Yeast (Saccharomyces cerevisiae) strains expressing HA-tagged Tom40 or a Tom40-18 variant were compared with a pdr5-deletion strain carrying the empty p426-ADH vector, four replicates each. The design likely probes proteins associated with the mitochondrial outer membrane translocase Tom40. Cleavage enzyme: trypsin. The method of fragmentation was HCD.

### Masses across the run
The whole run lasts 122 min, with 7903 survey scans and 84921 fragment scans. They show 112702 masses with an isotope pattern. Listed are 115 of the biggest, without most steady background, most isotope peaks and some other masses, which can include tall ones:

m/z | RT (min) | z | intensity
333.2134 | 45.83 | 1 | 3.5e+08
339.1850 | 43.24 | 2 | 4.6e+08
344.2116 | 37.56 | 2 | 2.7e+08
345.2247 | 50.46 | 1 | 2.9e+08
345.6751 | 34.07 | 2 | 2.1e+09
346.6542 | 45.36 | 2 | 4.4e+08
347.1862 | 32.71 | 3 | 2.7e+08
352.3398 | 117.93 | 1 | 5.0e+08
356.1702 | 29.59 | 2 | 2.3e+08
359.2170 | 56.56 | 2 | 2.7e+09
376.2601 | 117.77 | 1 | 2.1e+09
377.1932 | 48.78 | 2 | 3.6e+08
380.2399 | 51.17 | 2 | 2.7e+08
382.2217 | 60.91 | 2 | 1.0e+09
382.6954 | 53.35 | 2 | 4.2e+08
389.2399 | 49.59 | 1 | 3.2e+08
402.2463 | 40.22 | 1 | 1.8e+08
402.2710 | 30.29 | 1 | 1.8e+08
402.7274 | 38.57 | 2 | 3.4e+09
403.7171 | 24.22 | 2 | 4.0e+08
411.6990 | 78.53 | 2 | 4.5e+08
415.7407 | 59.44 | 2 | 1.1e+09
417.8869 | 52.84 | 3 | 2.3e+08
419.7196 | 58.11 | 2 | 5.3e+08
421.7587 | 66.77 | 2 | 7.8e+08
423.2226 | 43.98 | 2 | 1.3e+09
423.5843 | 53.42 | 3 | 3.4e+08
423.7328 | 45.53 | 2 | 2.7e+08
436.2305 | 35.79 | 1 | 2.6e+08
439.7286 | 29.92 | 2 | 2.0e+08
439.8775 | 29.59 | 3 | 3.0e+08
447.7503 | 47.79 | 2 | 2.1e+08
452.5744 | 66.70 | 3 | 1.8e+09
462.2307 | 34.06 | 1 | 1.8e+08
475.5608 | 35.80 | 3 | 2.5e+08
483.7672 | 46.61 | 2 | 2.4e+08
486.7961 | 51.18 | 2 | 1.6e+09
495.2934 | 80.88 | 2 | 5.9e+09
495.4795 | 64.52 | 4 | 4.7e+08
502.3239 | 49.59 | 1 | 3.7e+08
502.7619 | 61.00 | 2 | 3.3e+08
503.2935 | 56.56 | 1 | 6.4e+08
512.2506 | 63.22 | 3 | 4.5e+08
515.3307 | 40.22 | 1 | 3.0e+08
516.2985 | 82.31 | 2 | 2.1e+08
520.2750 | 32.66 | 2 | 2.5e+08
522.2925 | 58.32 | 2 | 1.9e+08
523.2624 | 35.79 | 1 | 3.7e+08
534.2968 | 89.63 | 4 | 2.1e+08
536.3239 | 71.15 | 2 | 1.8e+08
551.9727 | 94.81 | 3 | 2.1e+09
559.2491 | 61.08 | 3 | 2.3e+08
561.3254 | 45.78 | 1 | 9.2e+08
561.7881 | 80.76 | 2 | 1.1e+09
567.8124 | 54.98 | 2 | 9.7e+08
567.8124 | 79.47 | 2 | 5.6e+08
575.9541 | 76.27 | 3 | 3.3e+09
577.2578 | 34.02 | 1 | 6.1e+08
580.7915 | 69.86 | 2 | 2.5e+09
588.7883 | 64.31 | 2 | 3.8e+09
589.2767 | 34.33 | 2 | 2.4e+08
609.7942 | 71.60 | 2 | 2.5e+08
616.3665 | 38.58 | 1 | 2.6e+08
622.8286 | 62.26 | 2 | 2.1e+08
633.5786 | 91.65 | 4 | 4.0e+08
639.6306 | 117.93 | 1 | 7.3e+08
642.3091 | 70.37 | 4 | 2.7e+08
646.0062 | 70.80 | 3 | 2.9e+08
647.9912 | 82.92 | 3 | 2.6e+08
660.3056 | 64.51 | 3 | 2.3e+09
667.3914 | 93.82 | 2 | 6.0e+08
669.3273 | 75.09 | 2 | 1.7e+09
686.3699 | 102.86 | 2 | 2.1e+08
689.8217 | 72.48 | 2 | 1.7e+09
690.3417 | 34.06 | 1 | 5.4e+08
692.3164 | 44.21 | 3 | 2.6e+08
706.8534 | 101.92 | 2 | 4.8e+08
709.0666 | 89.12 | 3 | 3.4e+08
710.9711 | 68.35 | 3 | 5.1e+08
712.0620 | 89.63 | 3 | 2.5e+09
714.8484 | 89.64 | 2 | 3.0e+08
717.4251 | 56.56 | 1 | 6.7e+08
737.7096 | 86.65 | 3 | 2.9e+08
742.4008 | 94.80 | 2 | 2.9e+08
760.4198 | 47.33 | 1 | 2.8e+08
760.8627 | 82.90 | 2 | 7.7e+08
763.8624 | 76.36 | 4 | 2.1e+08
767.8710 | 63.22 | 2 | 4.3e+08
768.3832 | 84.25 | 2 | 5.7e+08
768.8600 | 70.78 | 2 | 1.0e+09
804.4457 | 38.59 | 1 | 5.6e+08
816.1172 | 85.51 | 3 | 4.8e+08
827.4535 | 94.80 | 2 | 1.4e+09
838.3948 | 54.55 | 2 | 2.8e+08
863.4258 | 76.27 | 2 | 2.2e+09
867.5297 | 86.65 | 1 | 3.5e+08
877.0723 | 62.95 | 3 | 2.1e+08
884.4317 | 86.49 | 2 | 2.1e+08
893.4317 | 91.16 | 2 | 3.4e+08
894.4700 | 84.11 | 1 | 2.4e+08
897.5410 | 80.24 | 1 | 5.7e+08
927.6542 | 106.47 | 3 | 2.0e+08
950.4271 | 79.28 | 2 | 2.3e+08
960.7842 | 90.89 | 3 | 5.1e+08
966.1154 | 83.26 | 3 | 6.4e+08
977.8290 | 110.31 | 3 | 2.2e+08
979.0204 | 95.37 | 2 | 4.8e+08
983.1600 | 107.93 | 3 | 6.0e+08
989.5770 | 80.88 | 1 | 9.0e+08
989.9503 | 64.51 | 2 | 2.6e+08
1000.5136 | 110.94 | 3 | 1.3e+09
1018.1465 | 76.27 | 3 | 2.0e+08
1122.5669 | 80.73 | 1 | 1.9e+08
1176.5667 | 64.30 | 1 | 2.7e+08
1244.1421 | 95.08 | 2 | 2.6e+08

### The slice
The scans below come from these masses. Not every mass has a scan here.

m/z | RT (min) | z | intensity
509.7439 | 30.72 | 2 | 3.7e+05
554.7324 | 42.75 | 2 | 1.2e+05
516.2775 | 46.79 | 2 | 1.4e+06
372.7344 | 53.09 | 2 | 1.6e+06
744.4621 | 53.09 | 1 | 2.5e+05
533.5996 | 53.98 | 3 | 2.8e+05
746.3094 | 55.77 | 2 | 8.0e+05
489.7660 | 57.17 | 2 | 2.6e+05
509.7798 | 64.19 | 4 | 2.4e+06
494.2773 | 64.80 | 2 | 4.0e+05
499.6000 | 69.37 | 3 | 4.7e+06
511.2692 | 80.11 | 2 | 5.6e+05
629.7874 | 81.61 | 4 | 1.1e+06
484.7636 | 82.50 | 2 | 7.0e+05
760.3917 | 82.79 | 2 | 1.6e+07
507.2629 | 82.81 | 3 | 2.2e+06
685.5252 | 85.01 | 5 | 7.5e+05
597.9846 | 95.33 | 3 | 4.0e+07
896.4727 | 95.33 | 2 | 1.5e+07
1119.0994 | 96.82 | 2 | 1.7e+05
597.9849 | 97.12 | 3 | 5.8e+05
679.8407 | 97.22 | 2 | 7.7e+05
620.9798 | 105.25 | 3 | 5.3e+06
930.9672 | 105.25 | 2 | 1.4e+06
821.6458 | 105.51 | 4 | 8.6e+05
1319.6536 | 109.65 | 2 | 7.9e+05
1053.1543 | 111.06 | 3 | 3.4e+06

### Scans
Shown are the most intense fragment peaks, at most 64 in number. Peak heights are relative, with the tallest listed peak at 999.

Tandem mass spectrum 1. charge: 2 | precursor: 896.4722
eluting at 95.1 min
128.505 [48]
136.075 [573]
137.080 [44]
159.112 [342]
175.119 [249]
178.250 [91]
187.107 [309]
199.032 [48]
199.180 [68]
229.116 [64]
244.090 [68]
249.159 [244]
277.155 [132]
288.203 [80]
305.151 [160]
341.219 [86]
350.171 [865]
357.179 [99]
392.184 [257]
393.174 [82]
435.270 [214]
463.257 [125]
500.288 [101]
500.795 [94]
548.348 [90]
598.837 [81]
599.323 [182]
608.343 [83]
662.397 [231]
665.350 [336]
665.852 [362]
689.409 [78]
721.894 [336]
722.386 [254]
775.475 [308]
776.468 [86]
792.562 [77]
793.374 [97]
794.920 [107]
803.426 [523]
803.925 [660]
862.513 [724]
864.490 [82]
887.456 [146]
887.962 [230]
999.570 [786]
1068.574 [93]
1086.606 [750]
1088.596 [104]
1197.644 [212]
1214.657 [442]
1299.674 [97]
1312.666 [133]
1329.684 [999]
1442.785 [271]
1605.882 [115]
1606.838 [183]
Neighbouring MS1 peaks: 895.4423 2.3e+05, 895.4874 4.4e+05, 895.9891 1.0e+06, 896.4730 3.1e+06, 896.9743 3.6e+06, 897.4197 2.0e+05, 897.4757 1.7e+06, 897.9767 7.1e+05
Possible peptides:
#1 SVYIDQSHSLNLFLR | very high, 99%
Assigned peaks: 136.075 [Imm-Y] | 137.080 [Imm-Y isotope] | 159.112 [a2] | 175.119 [y1] | 187.107 [b2] | 229.116 [int(ID)] | 244.090 [int(DQ)] | 249.159 [int(YI-CO)] | 277.155 [int(YI)] | 288.203 [y2] | 341.219 [int(LNL)] | 350.171 [b3] | 357.179 [int(IDQ)] | 392.184 [int(YID)] | 435.270 [y3] | 463.257 [b4] | 500.288 [y8^2] | 548.348 [y4] | 598.837 [y10-H2O^2] | 599.323 [y10-NH3^2] | 662.397 [y5] | 665.350 [y11^2] | 665.852 [y11^2 isotope] | 721.894 [y12^2] | 775.475 [y6] | 793.374 [b7] | 794.920 [y13-NH3^2] | 803.426 [y13^2] | 803.925 [y13^2 isotope] | 862.513 [y7] | 887.456 [p-H2O^2] | 887.962 [p-NH3^2] | 999.570 [y8] | 1068.574 [y9-H2O] | 1086.606 [y9] | 1197.644 [y10-NH3] | 1214.657 [y10] | 1312.666 [y11-NH3] | 1329.684 [y11] | 1442.785 [y12]

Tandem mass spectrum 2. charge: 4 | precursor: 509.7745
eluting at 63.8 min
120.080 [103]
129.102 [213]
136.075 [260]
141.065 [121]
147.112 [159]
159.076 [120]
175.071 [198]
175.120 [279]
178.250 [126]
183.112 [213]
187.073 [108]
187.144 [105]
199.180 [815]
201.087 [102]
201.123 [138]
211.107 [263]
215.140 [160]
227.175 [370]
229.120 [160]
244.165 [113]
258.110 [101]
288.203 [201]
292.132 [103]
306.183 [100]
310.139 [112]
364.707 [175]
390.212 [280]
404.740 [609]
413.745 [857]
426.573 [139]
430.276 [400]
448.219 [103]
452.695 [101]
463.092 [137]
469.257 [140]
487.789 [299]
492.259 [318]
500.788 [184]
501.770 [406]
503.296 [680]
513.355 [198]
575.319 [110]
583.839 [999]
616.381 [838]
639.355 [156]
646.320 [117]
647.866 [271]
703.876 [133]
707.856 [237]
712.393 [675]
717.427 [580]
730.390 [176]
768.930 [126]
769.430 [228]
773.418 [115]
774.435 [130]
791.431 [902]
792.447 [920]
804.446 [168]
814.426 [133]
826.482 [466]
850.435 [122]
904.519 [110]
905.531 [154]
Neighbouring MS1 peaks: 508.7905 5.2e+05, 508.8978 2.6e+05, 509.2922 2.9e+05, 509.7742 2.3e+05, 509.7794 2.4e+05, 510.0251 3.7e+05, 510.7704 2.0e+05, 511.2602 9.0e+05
Possible peptides:
#1 EAIDAIEQPSRPTDKPLR | very high, 99%
Assigned peaks: 175.120 [y1] | 201.087 [b2] | 288.203 [y2] | 306.183 [y5-NH3^2] | 404.740 [y7-H2O^2] | 413.745 [y7^2] | 469.257 [int(QPSR)] | 513.355 [y4] | 575.319 [y10-NH3^2] | 583.839 [y10^2] | 639.355 [y11-NH3^2] | 647.866 [y11^2] | 703.876 [y12-NH3^2] | 712.393 [y12^2] | 768.930 [y13^2] | 769.430 [y13^2 isotope] | 804.446 [y14^2] | 826.482 [y7]

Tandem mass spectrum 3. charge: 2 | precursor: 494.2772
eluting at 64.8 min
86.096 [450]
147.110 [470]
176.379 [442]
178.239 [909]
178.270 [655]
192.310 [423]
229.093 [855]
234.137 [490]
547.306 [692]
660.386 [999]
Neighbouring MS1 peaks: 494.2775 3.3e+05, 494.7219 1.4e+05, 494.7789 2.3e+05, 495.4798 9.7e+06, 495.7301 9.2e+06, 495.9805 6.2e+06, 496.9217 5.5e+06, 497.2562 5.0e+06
Possible peptides:
#1 NNVLLTADK | very high, 99%
Assigned peaks: 86.096 [Imm-L/I] | 147.110 [y1] | 229.093 [b2] | 547.306 [y5] | 660.386 [y6]

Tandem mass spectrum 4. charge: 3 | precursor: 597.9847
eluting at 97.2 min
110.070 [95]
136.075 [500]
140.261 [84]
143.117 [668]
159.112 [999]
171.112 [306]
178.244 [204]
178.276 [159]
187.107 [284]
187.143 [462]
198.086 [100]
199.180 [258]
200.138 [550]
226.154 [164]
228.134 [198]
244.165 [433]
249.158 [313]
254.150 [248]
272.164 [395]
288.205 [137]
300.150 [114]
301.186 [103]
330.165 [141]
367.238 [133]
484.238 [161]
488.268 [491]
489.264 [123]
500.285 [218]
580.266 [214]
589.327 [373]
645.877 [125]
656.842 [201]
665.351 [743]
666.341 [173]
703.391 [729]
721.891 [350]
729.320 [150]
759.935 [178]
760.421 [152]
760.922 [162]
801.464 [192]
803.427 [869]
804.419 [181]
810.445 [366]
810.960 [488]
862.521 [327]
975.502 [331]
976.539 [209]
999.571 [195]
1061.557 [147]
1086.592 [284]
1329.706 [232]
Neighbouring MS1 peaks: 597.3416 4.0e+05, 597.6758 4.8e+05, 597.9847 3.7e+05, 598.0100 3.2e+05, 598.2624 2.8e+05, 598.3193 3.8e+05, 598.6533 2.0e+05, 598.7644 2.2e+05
Same neutral mass as scan 1, in a different charge state, but 2 min later. The peaks in common include that scan's y7, y8, y8^2, y9, y11, y11^2, y12^2 and y13^2.
Possible peptides:
#1 SVYIDQSHSLNLFLR | very high, 99%
Assigned peaks: 110.070 [Imm-H] | 136.075 [Imm-Y] | 159.112 [a2] | 187.107 [b2] | 288.205 [y2] | 500.285 [y8^2] | 656.842 [y11-NH3^2] | 665.351 [y11^2] | 721.891 [y12^2] | 803.427 [y13^2] | 862.521 [y7] | 999.571 [y8] | 1086.592 [y9] | 1329.706 [y11]

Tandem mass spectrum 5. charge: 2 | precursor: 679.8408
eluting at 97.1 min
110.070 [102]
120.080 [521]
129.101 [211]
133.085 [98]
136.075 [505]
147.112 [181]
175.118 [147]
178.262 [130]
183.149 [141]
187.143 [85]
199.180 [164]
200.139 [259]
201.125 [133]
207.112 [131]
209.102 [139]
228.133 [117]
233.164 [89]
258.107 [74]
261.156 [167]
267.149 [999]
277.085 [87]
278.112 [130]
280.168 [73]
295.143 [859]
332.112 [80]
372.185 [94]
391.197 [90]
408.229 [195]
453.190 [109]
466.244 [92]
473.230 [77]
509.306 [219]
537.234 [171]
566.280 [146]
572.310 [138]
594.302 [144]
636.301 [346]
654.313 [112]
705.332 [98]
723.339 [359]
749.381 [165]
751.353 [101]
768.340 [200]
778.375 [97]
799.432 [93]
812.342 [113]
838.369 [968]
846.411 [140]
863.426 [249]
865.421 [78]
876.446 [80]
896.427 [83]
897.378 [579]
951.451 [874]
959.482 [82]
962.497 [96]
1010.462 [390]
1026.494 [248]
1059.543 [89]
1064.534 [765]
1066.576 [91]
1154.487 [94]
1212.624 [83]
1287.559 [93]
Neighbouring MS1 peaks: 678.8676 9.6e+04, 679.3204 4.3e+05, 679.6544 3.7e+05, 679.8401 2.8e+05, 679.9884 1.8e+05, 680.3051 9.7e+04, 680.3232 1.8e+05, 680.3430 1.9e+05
Possible peptides:
#1 FFLLDEQYQR | very high, 99%
Assigned peaks: 120.080 [Imm-F] | 136.075 [Imm-Y] | 175.118 [y1] | 258.107 [int(EQ)] | 267.149 [a2] | 295.143 [b2] | 408.229 [b3] | 466.244 [y3] | 594.302 [y4] | 705.332 [y5-H2O] | 723.339 [y5] | 838.369 [y6] | 951.451 [y7] | 1064.534 [y8]

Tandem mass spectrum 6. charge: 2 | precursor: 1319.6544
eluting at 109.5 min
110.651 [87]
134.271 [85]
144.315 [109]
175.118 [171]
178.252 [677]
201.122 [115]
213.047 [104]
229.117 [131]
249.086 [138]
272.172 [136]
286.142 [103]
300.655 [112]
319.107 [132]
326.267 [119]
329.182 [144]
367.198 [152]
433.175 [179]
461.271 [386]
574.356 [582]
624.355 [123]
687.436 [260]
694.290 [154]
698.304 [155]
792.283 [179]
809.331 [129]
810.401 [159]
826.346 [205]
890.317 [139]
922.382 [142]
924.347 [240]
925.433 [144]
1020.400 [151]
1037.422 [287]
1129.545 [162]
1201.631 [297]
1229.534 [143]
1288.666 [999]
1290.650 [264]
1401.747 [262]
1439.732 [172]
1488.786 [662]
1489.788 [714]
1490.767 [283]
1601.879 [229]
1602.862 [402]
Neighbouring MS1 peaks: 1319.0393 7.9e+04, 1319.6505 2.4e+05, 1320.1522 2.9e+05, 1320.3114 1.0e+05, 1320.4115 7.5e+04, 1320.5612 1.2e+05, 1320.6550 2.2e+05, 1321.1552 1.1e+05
Possible peptides:
#1 DIGM[+15.9949]NFDDIISISGDENVILSNIK | very high, 99%
Assigned peaks: 201.122 [a2] | 229.117 [b2] | 286.142 [b3] | 319.107 [int(GM[+15.9949]N)] | 433.175 [b4] | 461.271 [y4] | 574.356 [y5] | 687.436 [y6] | 694.290 [b6] | 792.283 [b7-NH3] | 924.347 [b8] | 1020.400 [b9-NH3] | 1037.422 [b9] | 1201.631 [y11] | 1288.666 [y12] | 1401.747 [y13] | 1488.786 [y14] | 1489.788 [y14 isotope] | 1601.879 [y15]

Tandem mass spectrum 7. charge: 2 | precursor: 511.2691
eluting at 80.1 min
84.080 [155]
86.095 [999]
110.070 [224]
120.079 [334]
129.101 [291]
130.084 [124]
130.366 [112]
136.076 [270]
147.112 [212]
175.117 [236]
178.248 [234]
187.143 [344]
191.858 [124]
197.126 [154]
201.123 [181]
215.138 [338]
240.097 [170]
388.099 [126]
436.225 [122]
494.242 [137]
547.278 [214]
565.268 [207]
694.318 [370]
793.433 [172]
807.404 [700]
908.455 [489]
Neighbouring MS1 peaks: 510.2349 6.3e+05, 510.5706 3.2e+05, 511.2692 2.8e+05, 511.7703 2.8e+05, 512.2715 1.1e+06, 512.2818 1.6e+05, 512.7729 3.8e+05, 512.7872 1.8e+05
Possible peptides:
#1 LTLEEFNR | very high, 99%
Assigned peaks: 86.095 [Imm-L/I] | 120.079 [Imm-F] | 175.117 [y1] | 187.143 [a2] | 197.126 [b2-H2O] | 215.138 [b2] | 436.225 [y3] | 565.268 [y4] | 694.318 [y5] | 807.404 [y6] | 908.455 [y7]

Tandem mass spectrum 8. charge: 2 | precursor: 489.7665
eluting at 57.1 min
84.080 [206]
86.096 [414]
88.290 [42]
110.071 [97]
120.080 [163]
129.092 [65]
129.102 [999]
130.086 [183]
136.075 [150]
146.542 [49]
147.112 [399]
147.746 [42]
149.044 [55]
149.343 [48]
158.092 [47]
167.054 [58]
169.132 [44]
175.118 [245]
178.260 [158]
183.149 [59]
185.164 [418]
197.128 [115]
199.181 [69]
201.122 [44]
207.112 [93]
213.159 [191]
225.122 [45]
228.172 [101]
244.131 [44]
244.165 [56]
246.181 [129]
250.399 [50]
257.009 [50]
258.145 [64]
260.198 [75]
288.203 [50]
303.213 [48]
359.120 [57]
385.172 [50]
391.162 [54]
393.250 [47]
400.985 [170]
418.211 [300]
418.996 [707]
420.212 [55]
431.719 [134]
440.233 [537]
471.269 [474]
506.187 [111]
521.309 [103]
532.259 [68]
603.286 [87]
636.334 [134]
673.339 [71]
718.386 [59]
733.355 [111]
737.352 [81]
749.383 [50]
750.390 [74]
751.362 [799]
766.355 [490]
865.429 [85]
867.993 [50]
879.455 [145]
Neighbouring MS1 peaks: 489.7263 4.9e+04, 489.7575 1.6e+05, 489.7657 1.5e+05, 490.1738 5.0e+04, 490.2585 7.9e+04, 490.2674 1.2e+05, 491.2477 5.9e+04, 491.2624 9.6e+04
Possible peptides:
#1 VKDDGAFVK | very high, 99%
Assigned peaks: 84.080 [Imm-K-NH3] | 120.080 [Imm-F] | 129.102 [y1-H2O] | 130.086 [y1-NH3] | 147.112 [y1] | 228.172 [b2] | 246.181 [y2] | 359.120 [int(DDGA)] | 391.162 [int(DGAF)] | 393.250 [y3] | 431.719 [y8-NH3^2] | 440.233 [y8^2] | 521.309 [y5] | 636.334 [y6] | 733.355 [b7] | 751.362 [y7] | 879.455 [y8]

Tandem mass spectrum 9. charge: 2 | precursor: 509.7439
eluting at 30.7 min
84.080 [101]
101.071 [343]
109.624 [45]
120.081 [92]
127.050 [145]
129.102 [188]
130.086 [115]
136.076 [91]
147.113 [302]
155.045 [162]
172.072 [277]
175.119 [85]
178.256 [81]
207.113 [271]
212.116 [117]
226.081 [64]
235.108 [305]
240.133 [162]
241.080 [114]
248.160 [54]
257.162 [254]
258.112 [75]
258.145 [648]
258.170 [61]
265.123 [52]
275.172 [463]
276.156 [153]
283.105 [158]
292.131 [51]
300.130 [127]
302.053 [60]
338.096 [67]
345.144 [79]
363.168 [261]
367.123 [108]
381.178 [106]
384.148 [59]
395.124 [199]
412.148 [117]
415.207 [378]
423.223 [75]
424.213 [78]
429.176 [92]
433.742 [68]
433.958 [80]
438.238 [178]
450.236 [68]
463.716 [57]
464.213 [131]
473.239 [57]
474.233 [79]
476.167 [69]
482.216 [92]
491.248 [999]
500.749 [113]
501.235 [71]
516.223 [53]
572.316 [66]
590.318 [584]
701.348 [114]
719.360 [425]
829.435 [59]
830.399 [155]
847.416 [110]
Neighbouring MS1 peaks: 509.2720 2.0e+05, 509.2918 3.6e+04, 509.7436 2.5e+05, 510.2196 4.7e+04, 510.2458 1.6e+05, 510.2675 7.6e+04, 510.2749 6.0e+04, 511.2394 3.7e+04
Possible peptides:
#1 GNQEVSQEK | very high, 99%
Assigned peaks: 84.080 [Imm-K-NH3] | 101.071 [Imm-Q] | 129.102 [y1-H2O] | 130.086 [y1-NH3] | 147.113 [y1] | 155.045 [b2-NH3] | 172.072 [b2] | 258.145 [y2-H2O] | 276.156 [y2] | 283.105 [b3-NH3] | 300.130 [b3] | 345.144 [int(SQE)] | 412.148 [b4-NH3] | 415.207 [y7-H2O^2] | 424.213 [y7^2] | 429.176 [b4] | 473.239 [y4-H2O] | 491.248 [y4] | 501.235 [p-NH3^2] | 590.318 [y5] | 701.348 [y6-H2O] | 719.360 [y6] | 830.399 [y7-NH3] | 847.416 [y7]

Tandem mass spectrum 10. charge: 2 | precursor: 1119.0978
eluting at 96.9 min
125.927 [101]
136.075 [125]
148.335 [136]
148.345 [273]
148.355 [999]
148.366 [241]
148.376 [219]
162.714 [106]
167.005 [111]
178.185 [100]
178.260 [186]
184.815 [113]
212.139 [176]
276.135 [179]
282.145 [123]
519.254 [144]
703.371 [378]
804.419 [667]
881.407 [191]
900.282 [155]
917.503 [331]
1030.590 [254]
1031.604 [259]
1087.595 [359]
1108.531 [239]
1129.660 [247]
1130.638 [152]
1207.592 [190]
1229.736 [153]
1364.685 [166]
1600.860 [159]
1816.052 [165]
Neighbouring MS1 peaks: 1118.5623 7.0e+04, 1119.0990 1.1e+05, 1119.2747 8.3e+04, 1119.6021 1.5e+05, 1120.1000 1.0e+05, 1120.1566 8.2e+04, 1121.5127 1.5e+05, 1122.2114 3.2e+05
Possible peptides:
#1 M[+15.9949]KFTLEDQVVLITGGSQGLGK | high, 90%
Assigned peaks: 212.139 [b2-CH4SO] | 276.135 [b2] | 703.371 [y8] | 804.419 [y9] | 881.407 [b7] | 917.503 [y10] | 1030.590 [y11] | 1108.531 [b9] | 1129.660 [y12] | 1207.592 [b10] | 1600.860 [y16]

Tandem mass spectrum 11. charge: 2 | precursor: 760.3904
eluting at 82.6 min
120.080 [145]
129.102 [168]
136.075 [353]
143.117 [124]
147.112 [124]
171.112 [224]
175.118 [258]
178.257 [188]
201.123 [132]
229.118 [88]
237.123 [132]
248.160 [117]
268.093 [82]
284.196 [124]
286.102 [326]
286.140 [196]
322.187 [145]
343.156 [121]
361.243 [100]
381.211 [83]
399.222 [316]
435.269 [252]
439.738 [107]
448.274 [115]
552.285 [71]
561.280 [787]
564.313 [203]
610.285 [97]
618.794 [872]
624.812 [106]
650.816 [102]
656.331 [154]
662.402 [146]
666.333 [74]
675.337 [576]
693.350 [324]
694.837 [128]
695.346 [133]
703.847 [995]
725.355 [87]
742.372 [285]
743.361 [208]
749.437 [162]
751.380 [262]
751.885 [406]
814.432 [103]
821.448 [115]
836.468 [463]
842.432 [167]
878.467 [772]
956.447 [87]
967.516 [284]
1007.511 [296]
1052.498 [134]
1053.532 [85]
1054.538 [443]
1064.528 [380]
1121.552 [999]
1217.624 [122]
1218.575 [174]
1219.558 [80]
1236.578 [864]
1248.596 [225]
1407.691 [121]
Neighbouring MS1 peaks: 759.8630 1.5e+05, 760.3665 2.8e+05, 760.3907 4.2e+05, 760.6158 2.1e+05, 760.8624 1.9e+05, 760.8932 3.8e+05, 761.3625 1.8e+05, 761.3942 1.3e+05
Possible peptides:
#1 LGIDGGEGKEELFR | very high, 99%
Assigned peaks: 120.080 [Imm-F] | 143.117 [a2] | 171.112 [b2] | 175.118 [y1] | 201.123 [int(ID-CO)] | 229.118 [int(ID)] | 284.196 [b3] | 286.140 [int(GID)] | 322.187 [y2] | 381.211 [b4-H2O] | 399.222 [b4] | 435.269 [y3] | 439.738 [y7^2] | 561.280 [y10^2] | 564.313 [y4] | 610.285 [y11-NH3^2] | 618.794 [y11^2] | 666.333 [y12-H2O^2] | 675.337 [y12^2] | 693.350 [y5] | 694.837 [y13-H2O^2] | 703.847 [y13^2] | 751.380 [p-H2O^2] | 751.885 [p-H2O^2 isotope] | 821.448 [y6] | 878.467 [y7] | 1007.511 [y8] | 1064.528 [y9] | 1121.552 [y10] | 1218.575 [y11-H2O] | 1219.558 [y11-NH3] | 1236.578 [y11]

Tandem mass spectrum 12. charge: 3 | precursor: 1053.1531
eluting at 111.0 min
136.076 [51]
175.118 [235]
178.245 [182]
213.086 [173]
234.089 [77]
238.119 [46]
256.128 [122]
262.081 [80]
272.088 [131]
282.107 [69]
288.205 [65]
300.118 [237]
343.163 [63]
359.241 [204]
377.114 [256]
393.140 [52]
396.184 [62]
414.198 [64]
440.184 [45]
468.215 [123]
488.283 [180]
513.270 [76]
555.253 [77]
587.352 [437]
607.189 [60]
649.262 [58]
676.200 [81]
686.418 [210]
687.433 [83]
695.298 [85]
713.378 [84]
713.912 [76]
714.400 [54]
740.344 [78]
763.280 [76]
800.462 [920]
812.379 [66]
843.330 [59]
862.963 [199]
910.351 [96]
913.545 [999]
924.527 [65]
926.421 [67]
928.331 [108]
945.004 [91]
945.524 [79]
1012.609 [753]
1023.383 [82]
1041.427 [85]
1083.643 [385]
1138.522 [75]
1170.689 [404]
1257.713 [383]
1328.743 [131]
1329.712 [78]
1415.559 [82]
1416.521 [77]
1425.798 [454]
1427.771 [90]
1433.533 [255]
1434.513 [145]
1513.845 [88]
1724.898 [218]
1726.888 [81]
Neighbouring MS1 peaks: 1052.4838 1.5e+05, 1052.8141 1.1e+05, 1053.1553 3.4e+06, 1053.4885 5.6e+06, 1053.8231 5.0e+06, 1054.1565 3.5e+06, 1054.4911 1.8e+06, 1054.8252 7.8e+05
Possible peptides:
#1 SC[+71.0371]DMGESFLDNYPDSPASSAVLNVVEALR | high, 90%
Assigned peaks: 136.076 [Imm-Y] | 175.118 [y1] | 213.086 [int(PD)] | 234.089 [a2] | 238.119 [int(SPA-H2O)] | 256.128 [int(SPA)] | 262.081 [b2] | 282.107 [int(PDS-H2O)] | 288.205 [y2] | 300.118 [int(PDS)] | 343.163 [int(LDN)] | 359.241 [y3] | 377.114 [b3] | 393.140 [int(DNY)] | 414.198 [int(PASSA)] | 488.283 [y4] | 513.270 [int(PASSAV)] | 587.352 [y5] | 676.200 [b6-H2O] | 686.418 [y6] | 800.462 [y7] | 862.963 [y17^2] | 913.545 [y8] | 928.331 [b8] | 1012.609 [y9] | 1023.383 [b9-H2O] | 1083.643 [y10] | 1170.689 [y11] | 1257.713 [y12] | 1328.743 [y13] | 1416.521 [b12-NH3] | 1425.798 [y14] | 1433.533 [b12] | 1724.898 [y17]

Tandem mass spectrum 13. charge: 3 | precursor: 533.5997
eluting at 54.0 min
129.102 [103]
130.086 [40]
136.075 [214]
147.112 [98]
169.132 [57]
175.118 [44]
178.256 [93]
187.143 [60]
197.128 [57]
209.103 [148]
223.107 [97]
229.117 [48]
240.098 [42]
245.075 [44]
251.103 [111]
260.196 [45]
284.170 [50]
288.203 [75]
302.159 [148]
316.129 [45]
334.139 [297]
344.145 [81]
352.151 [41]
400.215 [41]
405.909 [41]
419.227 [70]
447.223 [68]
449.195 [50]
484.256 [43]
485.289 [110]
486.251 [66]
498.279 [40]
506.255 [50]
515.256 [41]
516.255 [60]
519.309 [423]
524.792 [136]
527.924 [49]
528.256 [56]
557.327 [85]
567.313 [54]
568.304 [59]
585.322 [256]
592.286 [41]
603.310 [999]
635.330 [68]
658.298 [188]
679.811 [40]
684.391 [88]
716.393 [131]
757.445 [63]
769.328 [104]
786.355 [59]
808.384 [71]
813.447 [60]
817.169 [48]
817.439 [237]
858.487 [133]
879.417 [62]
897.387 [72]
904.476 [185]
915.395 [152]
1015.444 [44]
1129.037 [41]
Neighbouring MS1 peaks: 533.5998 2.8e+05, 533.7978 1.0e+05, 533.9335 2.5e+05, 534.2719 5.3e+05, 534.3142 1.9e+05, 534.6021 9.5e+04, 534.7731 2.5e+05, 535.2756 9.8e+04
Possible peptides:
#1 KIDEVVEQC[+71.0371]EAHK | high, 90%
Assigned peaks: 129.102 [y1-H2O] | 130.086 [y1-NH3] | 147.112 [y1] | 284.170 [y2] | 344.145 [int(DEV)] | 449.195 [y7-H2O^2] | 484.256 [y4] | 486.251 [b4] | 527.924 [p-NH3^3] | 528.256 [p-NH3^3 isotope] | 557.327 [a5] | 567.313 [b5-H2O] | 568.304 [b5-NH3] | 585.322 [b5] | 658.298 [y5] | 684.391 [b6] | 769.328 [y6-NH3] | 786.355 [y6] | 813.447 [b7] | 897.387 [y7-H2O] | 915.395 [y7]
Likely co-fragmented peptide: YSTLPSANSK, charge 2, m/z 534.27; its peaks: 251.103 [b2] | 352.151 [b3] | 419.227 [y4] | 506.255 [y5] | 603.310 [y6] | 716.393 [y7] | 817.439 [y8] | 904.476 [y9]

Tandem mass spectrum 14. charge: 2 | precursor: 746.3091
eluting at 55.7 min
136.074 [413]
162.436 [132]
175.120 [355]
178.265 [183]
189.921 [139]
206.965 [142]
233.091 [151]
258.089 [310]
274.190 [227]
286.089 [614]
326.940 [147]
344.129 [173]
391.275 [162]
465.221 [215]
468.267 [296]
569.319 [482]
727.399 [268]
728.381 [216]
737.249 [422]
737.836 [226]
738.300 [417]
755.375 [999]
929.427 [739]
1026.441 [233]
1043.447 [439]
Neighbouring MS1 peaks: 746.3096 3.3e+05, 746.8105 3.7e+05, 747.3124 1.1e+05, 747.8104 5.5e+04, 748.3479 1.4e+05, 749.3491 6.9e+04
Possible peptides:
#1 [-17.0265]-QC[+71.0371]YNC[+71.0371]GETGHVR | high, 90%
Assigned peaks: 136.074 [Imm-Y] | 175.120 [y1] | 258.089 [a2] | 274.190 [y2] | 286.089 [b2] | 465.221 [y8^2] | 468.267 [y4] | 569.319 [y5] | 737.249 [b5] | 755.375 [y7] | 929.427 [y8] | 1026.441 [y9-NH3]

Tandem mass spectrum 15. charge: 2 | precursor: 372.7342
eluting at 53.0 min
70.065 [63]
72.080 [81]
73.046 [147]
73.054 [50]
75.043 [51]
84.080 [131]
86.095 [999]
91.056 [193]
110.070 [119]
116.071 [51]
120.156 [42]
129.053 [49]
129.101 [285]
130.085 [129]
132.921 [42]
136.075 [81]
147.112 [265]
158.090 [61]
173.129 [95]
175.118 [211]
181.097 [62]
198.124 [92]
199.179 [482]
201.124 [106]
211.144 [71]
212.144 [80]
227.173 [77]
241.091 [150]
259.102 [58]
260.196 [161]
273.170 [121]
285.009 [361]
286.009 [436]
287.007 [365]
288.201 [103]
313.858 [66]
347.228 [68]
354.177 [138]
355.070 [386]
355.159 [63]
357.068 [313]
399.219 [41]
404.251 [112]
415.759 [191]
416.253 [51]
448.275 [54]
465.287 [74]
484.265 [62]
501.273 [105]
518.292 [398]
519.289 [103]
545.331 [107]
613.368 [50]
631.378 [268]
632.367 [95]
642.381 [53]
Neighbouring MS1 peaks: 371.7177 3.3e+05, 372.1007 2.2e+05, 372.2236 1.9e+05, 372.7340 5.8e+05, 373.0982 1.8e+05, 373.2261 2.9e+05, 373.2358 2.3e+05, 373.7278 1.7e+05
Possible peptides:
#1 IINGSLK | high, 95%
Assigned peaks: 84.080 [Imm-K-NH3] | 86.095 [Imm-L/I] | 129.101 [y1-H2O] | 130.085 [y1-NH3] | 147.112 [y1] | 199.179 [a2] | 227.173 [b2] | 241.091 [int(NGS-H2O)] | 259.102 [int(NGS)] | 260.196 [y2] | 347.228 [y3] | 404.251 [y4] | 501.273 [y5-NH3] | 518.292 [y5] | 613.368 [y6-H2O] | 631.378 [y6]

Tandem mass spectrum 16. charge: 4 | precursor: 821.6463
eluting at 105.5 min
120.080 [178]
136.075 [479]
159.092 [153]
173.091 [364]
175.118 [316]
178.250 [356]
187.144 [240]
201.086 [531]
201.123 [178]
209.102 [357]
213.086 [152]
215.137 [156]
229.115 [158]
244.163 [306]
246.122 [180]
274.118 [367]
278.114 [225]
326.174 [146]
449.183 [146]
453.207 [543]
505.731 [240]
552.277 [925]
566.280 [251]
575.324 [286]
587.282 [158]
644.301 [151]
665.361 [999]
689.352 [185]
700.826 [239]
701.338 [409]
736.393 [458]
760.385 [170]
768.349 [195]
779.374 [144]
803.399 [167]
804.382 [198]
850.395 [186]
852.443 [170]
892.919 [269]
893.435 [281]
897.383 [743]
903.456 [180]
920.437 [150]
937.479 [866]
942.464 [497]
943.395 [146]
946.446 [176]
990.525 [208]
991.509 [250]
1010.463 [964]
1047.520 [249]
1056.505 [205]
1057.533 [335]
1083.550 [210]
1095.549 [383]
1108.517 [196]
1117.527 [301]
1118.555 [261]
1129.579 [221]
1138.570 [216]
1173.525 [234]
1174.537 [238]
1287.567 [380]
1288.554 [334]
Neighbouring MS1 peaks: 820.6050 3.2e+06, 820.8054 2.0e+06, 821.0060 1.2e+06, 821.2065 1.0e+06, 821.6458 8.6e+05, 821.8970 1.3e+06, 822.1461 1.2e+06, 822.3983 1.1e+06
Possible peptides:
#1 HAPM[+15.9949]ISDEIYNIVM[+15.9949]ENKDTLNSAIVYDR | very high, 99%
Assigned peaks: 136.075 [Imm-Y] | 175.118 [y1] | 187.144 [int(TL-CO)] | 201.123 [int(IS)] | 209.102 [b2] | 215.137 [int(TL)] | 278.114 [int(YN)] | 453.207 [y3] | 505.731 [b9^2] | 552.277 [y4] | 566.280 [b5] | 665.361 [y5] | 689.352 [y12-NH3^2] | 700.826 [b12^2] | 736.393 [y6] | 768.349 [b7] | 892.919 [y15^2] | 897.383 [b8] | 920.437 [y8-NH3] | 937.479 [y8] | 942.464 [y16^2] | 1010.463 [b9] | 1047.520 [y18-NH3^2] | 1108.517 [b19-H2O^2] | 1117.527 [b19^2] | 1173.525 [b10] | 1174.537 [b10 isotope] | 1287.567 [b11]

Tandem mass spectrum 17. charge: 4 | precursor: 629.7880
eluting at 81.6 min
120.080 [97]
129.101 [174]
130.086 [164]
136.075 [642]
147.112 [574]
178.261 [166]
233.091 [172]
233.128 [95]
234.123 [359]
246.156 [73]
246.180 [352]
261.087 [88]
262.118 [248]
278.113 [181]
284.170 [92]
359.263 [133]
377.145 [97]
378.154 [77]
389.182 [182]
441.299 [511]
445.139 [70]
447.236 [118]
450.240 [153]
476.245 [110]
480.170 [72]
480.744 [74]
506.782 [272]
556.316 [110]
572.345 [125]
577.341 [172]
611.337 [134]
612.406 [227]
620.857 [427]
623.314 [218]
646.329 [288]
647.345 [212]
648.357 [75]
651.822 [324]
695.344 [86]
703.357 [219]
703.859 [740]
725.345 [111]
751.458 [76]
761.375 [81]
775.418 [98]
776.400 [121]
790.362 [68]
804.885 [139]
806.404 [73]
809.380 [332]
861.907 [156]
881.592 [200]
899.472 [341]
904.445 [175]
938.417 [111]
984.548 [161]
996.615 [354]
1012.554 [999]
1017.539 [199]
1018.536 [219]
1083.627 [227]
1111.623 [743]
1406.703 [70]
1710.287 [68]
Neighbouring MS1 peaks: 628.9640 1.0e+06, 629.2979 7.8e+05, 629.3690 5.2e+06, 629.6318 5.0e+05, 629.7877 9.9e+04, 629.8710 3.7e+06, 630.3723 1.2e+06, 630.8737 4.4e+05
Possible peptides:
#1 RAFVHWYVGEGM[+15.9949]EEGEFTEAR | high, 90%
Assigned peaks: 120.080 [Imm-F] | 136.075 [Imm-Y] | 246.156 [y2] | 476.245 [y4] | 480.744 [b7^2] | 611.337 [b5] | 623.314 [y5] | 651.822 [b11^2] | 725.345 [b12^2] | 809.380 [y7] | 938.417 [y8]

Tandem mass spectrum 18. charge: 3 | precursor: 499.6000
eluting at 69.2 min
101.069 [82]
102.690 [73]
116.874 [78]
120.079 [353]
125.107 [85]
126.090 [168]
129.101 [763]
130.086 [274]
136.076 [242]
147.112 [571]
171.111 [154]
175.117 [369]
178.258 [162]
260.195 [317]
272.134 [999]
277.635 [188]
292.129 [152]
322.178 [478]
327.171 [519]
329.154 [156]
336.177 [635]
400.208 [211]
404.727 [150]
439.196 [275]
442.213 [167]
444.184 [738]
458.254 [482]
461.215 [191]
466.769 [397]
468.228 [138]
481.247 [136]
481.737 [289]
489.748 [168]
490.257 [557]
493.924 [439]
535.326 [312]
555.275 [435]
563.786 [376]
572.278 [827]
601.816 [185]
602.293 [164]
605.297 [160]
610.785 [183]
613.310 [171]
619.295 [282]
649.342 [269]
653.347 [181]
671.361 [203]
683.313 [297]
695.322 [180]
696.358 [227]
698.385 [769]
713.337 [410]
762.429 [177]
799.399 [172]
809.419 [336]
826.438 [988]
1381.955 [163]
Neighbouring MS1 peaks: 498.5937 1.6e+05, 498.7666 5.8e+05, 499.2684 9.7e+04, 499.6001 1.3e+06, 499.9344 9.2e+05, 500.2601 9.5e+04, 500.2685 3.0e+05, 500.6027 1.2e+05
Possible peptides:
#1 RN[+0.9840]GDKVQYFQIK | very high, 99%
Assigned peaks: 101.069 [Imm-Q] | 120.079 [Imm-F] | 129.101 [y1-H2O] | 130.086 [y1-NH3] | 136.076 [Imm-Y] | 147.112 [y1] | 260.195 [y2] | 272.134 [b2] | 277.635 [b5-H2O^2] | 292.129 [int(QY)] | 327.171 [b6-H2O^2] | 329.154 [b3] | 336.177 [b6^2] | 400.208 [b7^2] | 439.196 [int(QYF)] | 444.184 [b4] | 481.737 [b8^2] | 493.924 [p-NH3^3] | 535.326 [y4] | 555.275 [b9^2] | 572.278 [b5] | 610.785 [b10-NH3^2] | 619.295 [b10^2] | 653.347 [b6-H2O] | 698.385 [y5] | 799.399 [b7] | 809.419 [y6-NH3] | 826.438 [y6]

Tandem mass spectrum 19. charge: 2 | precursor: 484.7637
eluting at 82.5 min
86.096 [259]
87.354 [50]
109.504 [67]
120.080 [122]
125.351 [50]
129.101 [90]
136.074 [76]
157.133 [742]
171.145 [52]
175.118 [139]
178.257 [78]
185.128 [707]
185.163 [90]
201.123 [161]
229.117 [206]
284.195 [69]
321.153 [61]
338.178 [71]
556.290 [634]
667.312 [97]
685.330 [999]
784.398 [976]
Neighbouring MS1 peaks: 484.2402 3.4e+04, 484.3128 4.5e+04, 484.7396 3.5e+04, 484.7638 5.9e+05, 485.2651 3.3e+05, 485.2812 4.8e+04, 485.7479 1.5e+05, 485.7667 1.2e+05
Possible peptides:
#1 ALVEAFYR | very high, 99%
Assigned peaks: 86.096 [Imm-L/I] | 120.080 [Imm-F] | 136.074 [Imm-Y] | 157.133 [a2] | 175.118 [y1] | 185.128 [b2] | 201.123 [int(VE-CO)] | 229.117 [int(VE)] | 284.195 [b3] | 321.153 [y2-NH3] | 338.178 [y2] | 556.290 [y4] | 667.312 [y5-H2O] | 685.330 [y5] | 784.398 [y6]

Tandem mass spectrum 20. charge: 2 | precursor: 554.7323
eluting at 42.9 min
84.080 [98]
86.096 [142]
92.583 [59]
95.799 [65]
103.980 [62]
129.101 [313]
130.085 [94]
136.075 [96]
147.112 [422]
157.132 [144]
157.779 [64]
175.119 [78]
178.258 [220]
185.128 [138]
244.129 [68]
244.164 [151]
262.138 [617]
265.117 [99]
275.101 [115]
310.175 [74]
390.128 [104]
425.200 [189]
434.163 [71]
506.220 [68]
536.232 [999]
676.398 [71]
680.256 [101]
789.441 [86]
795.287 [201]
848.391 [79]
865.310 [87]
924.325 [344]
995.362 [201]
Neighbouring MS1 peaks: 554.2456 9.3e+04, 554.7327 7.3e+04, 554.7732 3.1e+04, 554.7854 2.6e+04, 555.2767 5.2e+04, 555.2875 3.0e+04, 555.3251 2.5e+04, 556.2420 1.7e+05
Possible peptides:
#1 LAEDC[+71.0371]DSER | high, 90%
Assigned peaks: 86.096 [Imm-L/I] | 157.132 [a2] | 175.119 [y1] | 185.128 [b2] | 506.220 [y4] | 680.256 [y5] | 795.287 [y6] | 924.325 [y7] | 995.362 [y8]

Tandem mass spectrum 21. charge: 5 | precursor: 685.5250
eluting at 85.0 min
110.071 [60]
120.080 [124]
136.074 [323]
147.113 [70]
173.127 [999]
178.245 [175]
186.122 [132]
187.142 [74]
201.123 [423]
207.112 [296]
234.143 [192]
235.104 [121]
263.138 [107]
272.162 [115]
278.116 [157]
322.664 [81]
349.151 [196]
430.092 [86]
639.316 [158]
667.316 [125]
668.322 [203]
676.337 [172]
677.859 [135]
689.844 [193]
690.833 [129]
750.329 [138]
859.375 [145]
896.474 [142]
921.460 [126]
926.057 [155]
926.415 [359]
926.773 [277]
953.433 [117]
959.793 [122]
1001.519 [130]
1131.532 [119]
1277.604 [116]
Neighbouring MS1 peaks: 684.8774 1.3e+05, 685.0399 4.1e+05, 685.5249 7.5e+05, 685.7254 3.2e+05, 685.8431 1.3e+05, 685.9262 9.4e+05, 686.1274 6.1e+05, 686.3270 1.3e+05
Possible peptides:
#1 SLAYNVSNDYSHHDIESITFEETSHTIVSK | low, 60%
#2 anything else | low, 40%
Assigned peaks: 110.071 [Imm-H] | 120.080 [Imm-F] | 136.074 [Imm-Y] | 147.113 [y1] | 173.127 [a2] | 201.123 [b2] | 234.143 [y2] | 272.162 [b3] | 349.151 [int(AYN)] | 639.316 [y11^2] | 689.844 [y12^2] | 1001.519 [y9]

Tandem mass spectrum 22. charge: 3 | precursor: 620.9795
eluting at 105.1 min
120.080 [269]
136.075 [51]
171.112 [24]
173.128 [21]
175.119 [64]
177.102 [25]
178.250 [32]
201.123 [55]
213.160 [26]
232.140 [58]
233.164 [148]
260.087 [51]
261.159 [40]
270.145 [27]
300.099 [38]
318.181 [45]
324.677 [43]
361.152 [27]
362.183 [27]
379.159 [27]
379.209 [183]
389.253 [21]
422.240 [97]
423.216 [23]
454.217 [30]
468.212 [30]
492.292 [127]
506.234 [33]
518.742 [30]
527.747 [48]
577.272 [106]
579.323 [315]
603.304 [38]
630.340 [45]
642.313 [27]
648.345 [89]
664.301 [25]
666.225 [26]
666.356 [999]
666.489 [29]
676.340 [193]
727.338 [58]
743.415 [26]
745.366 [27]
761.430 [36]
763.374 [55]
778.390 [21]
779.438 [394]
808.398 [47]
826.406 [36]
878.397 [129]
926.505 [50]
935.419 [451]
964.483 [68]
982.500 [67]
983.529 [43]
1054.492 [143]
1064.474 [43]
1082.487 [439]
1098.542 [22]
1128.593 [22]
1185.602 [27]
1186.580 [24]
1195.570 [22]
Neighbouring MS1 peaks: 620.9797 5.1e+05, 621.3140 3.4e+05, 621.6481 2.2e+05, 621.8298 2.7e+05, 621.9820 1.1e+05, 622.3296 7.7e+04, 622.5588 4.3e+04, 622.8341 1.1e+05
Possible peptides:
#1 YRGEAVSDGFLSSLFGR | very high, 99%
Assigned peaks: 120.080 [Imm-F] | 136.075 [Imm-Y] | 171.112 [int(AV)] | 173.128 [int(LS-CO)] | 175.119 [y1] | 201.123 [int(LS)] | 232.140 [y2] | 233.164 [int(FL-CO)] | 260.087 [int(SDG)] | 261.159 [int(FL)] | 318.181 [int(GFL)] | 324.677 [y6-H2O^2] | 362.183 [y3-NH3] | 379.209 [y3] | 468.212 [b9^2] | 492.292 [y4] | 506.234 [b4] | 577.272 [b5] | 579.323 [y5] | 648.345 [y6-H2O] | 666.356 [y6] | 676.340 [b6] | 745.366 [b7-H2O] | 761.430 [y7-H2O] | 763.374 [b7] | 779.438 [y7] | 878.397 [b8] | 926.505 [y8] | 935.419 [b9] | 983.529 [y9] | 1054.492 [a10] | 1064.474 [b10-H2O] | 1082.487 [b10] | 1195.570 [b11]

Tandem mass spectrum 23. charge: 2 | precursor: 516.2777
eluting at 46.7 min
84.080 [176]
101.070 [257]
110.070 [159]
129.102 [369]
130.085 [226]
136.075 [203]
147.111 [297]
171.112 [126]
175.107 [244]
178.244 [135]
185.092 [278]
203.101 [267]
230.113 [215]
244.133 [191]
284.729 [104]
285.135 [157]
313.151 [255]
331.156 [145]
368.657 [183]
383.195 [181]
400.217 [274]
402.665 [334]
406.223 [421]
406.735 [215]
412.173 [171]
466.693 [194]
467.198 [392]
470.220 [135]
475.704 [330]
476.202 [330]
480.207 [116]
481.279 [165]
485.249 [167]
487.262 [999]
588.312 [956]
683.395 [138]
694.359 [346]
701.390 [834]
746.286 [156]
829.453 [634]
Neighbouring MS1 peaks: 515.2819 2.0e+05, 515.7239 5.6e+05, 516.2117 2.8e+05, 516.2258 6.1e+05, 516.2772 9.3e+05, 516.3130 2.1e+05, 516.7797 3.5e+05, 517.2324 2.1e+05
Possible peptides:
#1 TTQLTPSQR | very high, 98%
Assigned peaks: 101.070 [Imm-Q] | 175.107 [a2] | 185.092 [b2-H2O] | 203.101 [b2] | 230.113 [int(TQ)] | 244.133 [y4^2] | 313.151 [b3-H2O] | 331.156 [b3] | 406.223 [y7-H2O^2] | 487.262 [y4] | 588.312 [y5] | 683.395 [y6-H2O] | 701.390 [y6] | 829.453 [y7]

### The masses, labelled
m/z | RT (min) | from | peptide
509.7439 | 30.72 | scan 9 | GNQEVSQEK
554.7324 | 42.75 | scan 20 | LAEDC[+71.0371]DSER
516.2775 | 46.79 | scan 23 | TTQLTPSQR
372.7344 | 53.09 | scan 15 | IINGSLK
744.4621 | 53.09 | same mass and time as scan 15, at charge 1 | IINGSLK
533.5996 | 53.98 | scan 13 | KIDEVVEQC[+71.0371]EAHK
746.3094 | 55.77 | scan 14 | [-17.0265]-QC[+71.0371]YNC[+71.0371]GETGHVR
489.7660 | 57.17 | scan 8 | VKDDGAFVK
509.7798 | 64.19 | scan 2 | EAIDAIEQPSRPTDKPLR
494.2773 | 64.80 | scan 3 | NNVLLTADK
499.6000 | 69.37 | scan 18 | RN[+0.9840]GDKVQYFQIK
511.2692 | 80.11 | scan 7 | LTLEEFNR
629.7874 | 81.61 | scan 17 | RAFVHWYVGEGM[+15.9949]EEGEFTEAR
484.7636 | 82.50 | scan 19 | ALVEAFYR
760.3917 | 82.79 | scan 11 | LGIDGGEGKEELFR
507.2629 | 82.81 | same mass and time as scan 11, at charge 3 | LGIDGGEGKEELFR
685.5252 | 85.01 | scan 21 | SLAYNVSNDYSHHDIESITFEETSHTIVSK (uncertain)
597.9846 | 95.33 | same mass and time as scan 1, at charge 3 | SVYIDQSHSLNLFLR
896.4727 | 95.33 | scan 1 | SVYIDQSHSLNLFLR
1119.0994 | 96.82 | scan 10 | M[+15.9949]KFTLEDQVVLITGGSQGLGK
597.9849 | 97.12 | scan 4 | SVYIDQSHSLNLFLR
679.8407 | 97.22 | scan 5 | FFLLDEQYQR
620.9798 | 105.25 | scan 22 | YRGEAVSDGFLSSLFGR
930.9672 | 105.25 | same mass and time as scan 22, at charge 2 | YRGEAVSDGFLSSLFGR
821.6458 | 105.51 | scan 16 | HAPM[+15.9949]ISDEIYNIVM[+15.9949]ENKDTLNSAIVYDR
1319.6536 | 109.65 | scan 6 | DIGM[+15.9949]NFDDIISISGDENVILSNIK
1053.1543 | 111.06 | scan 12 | SC[+71.0371]DMGESFLDNYPDSPASSAVLNVVEALR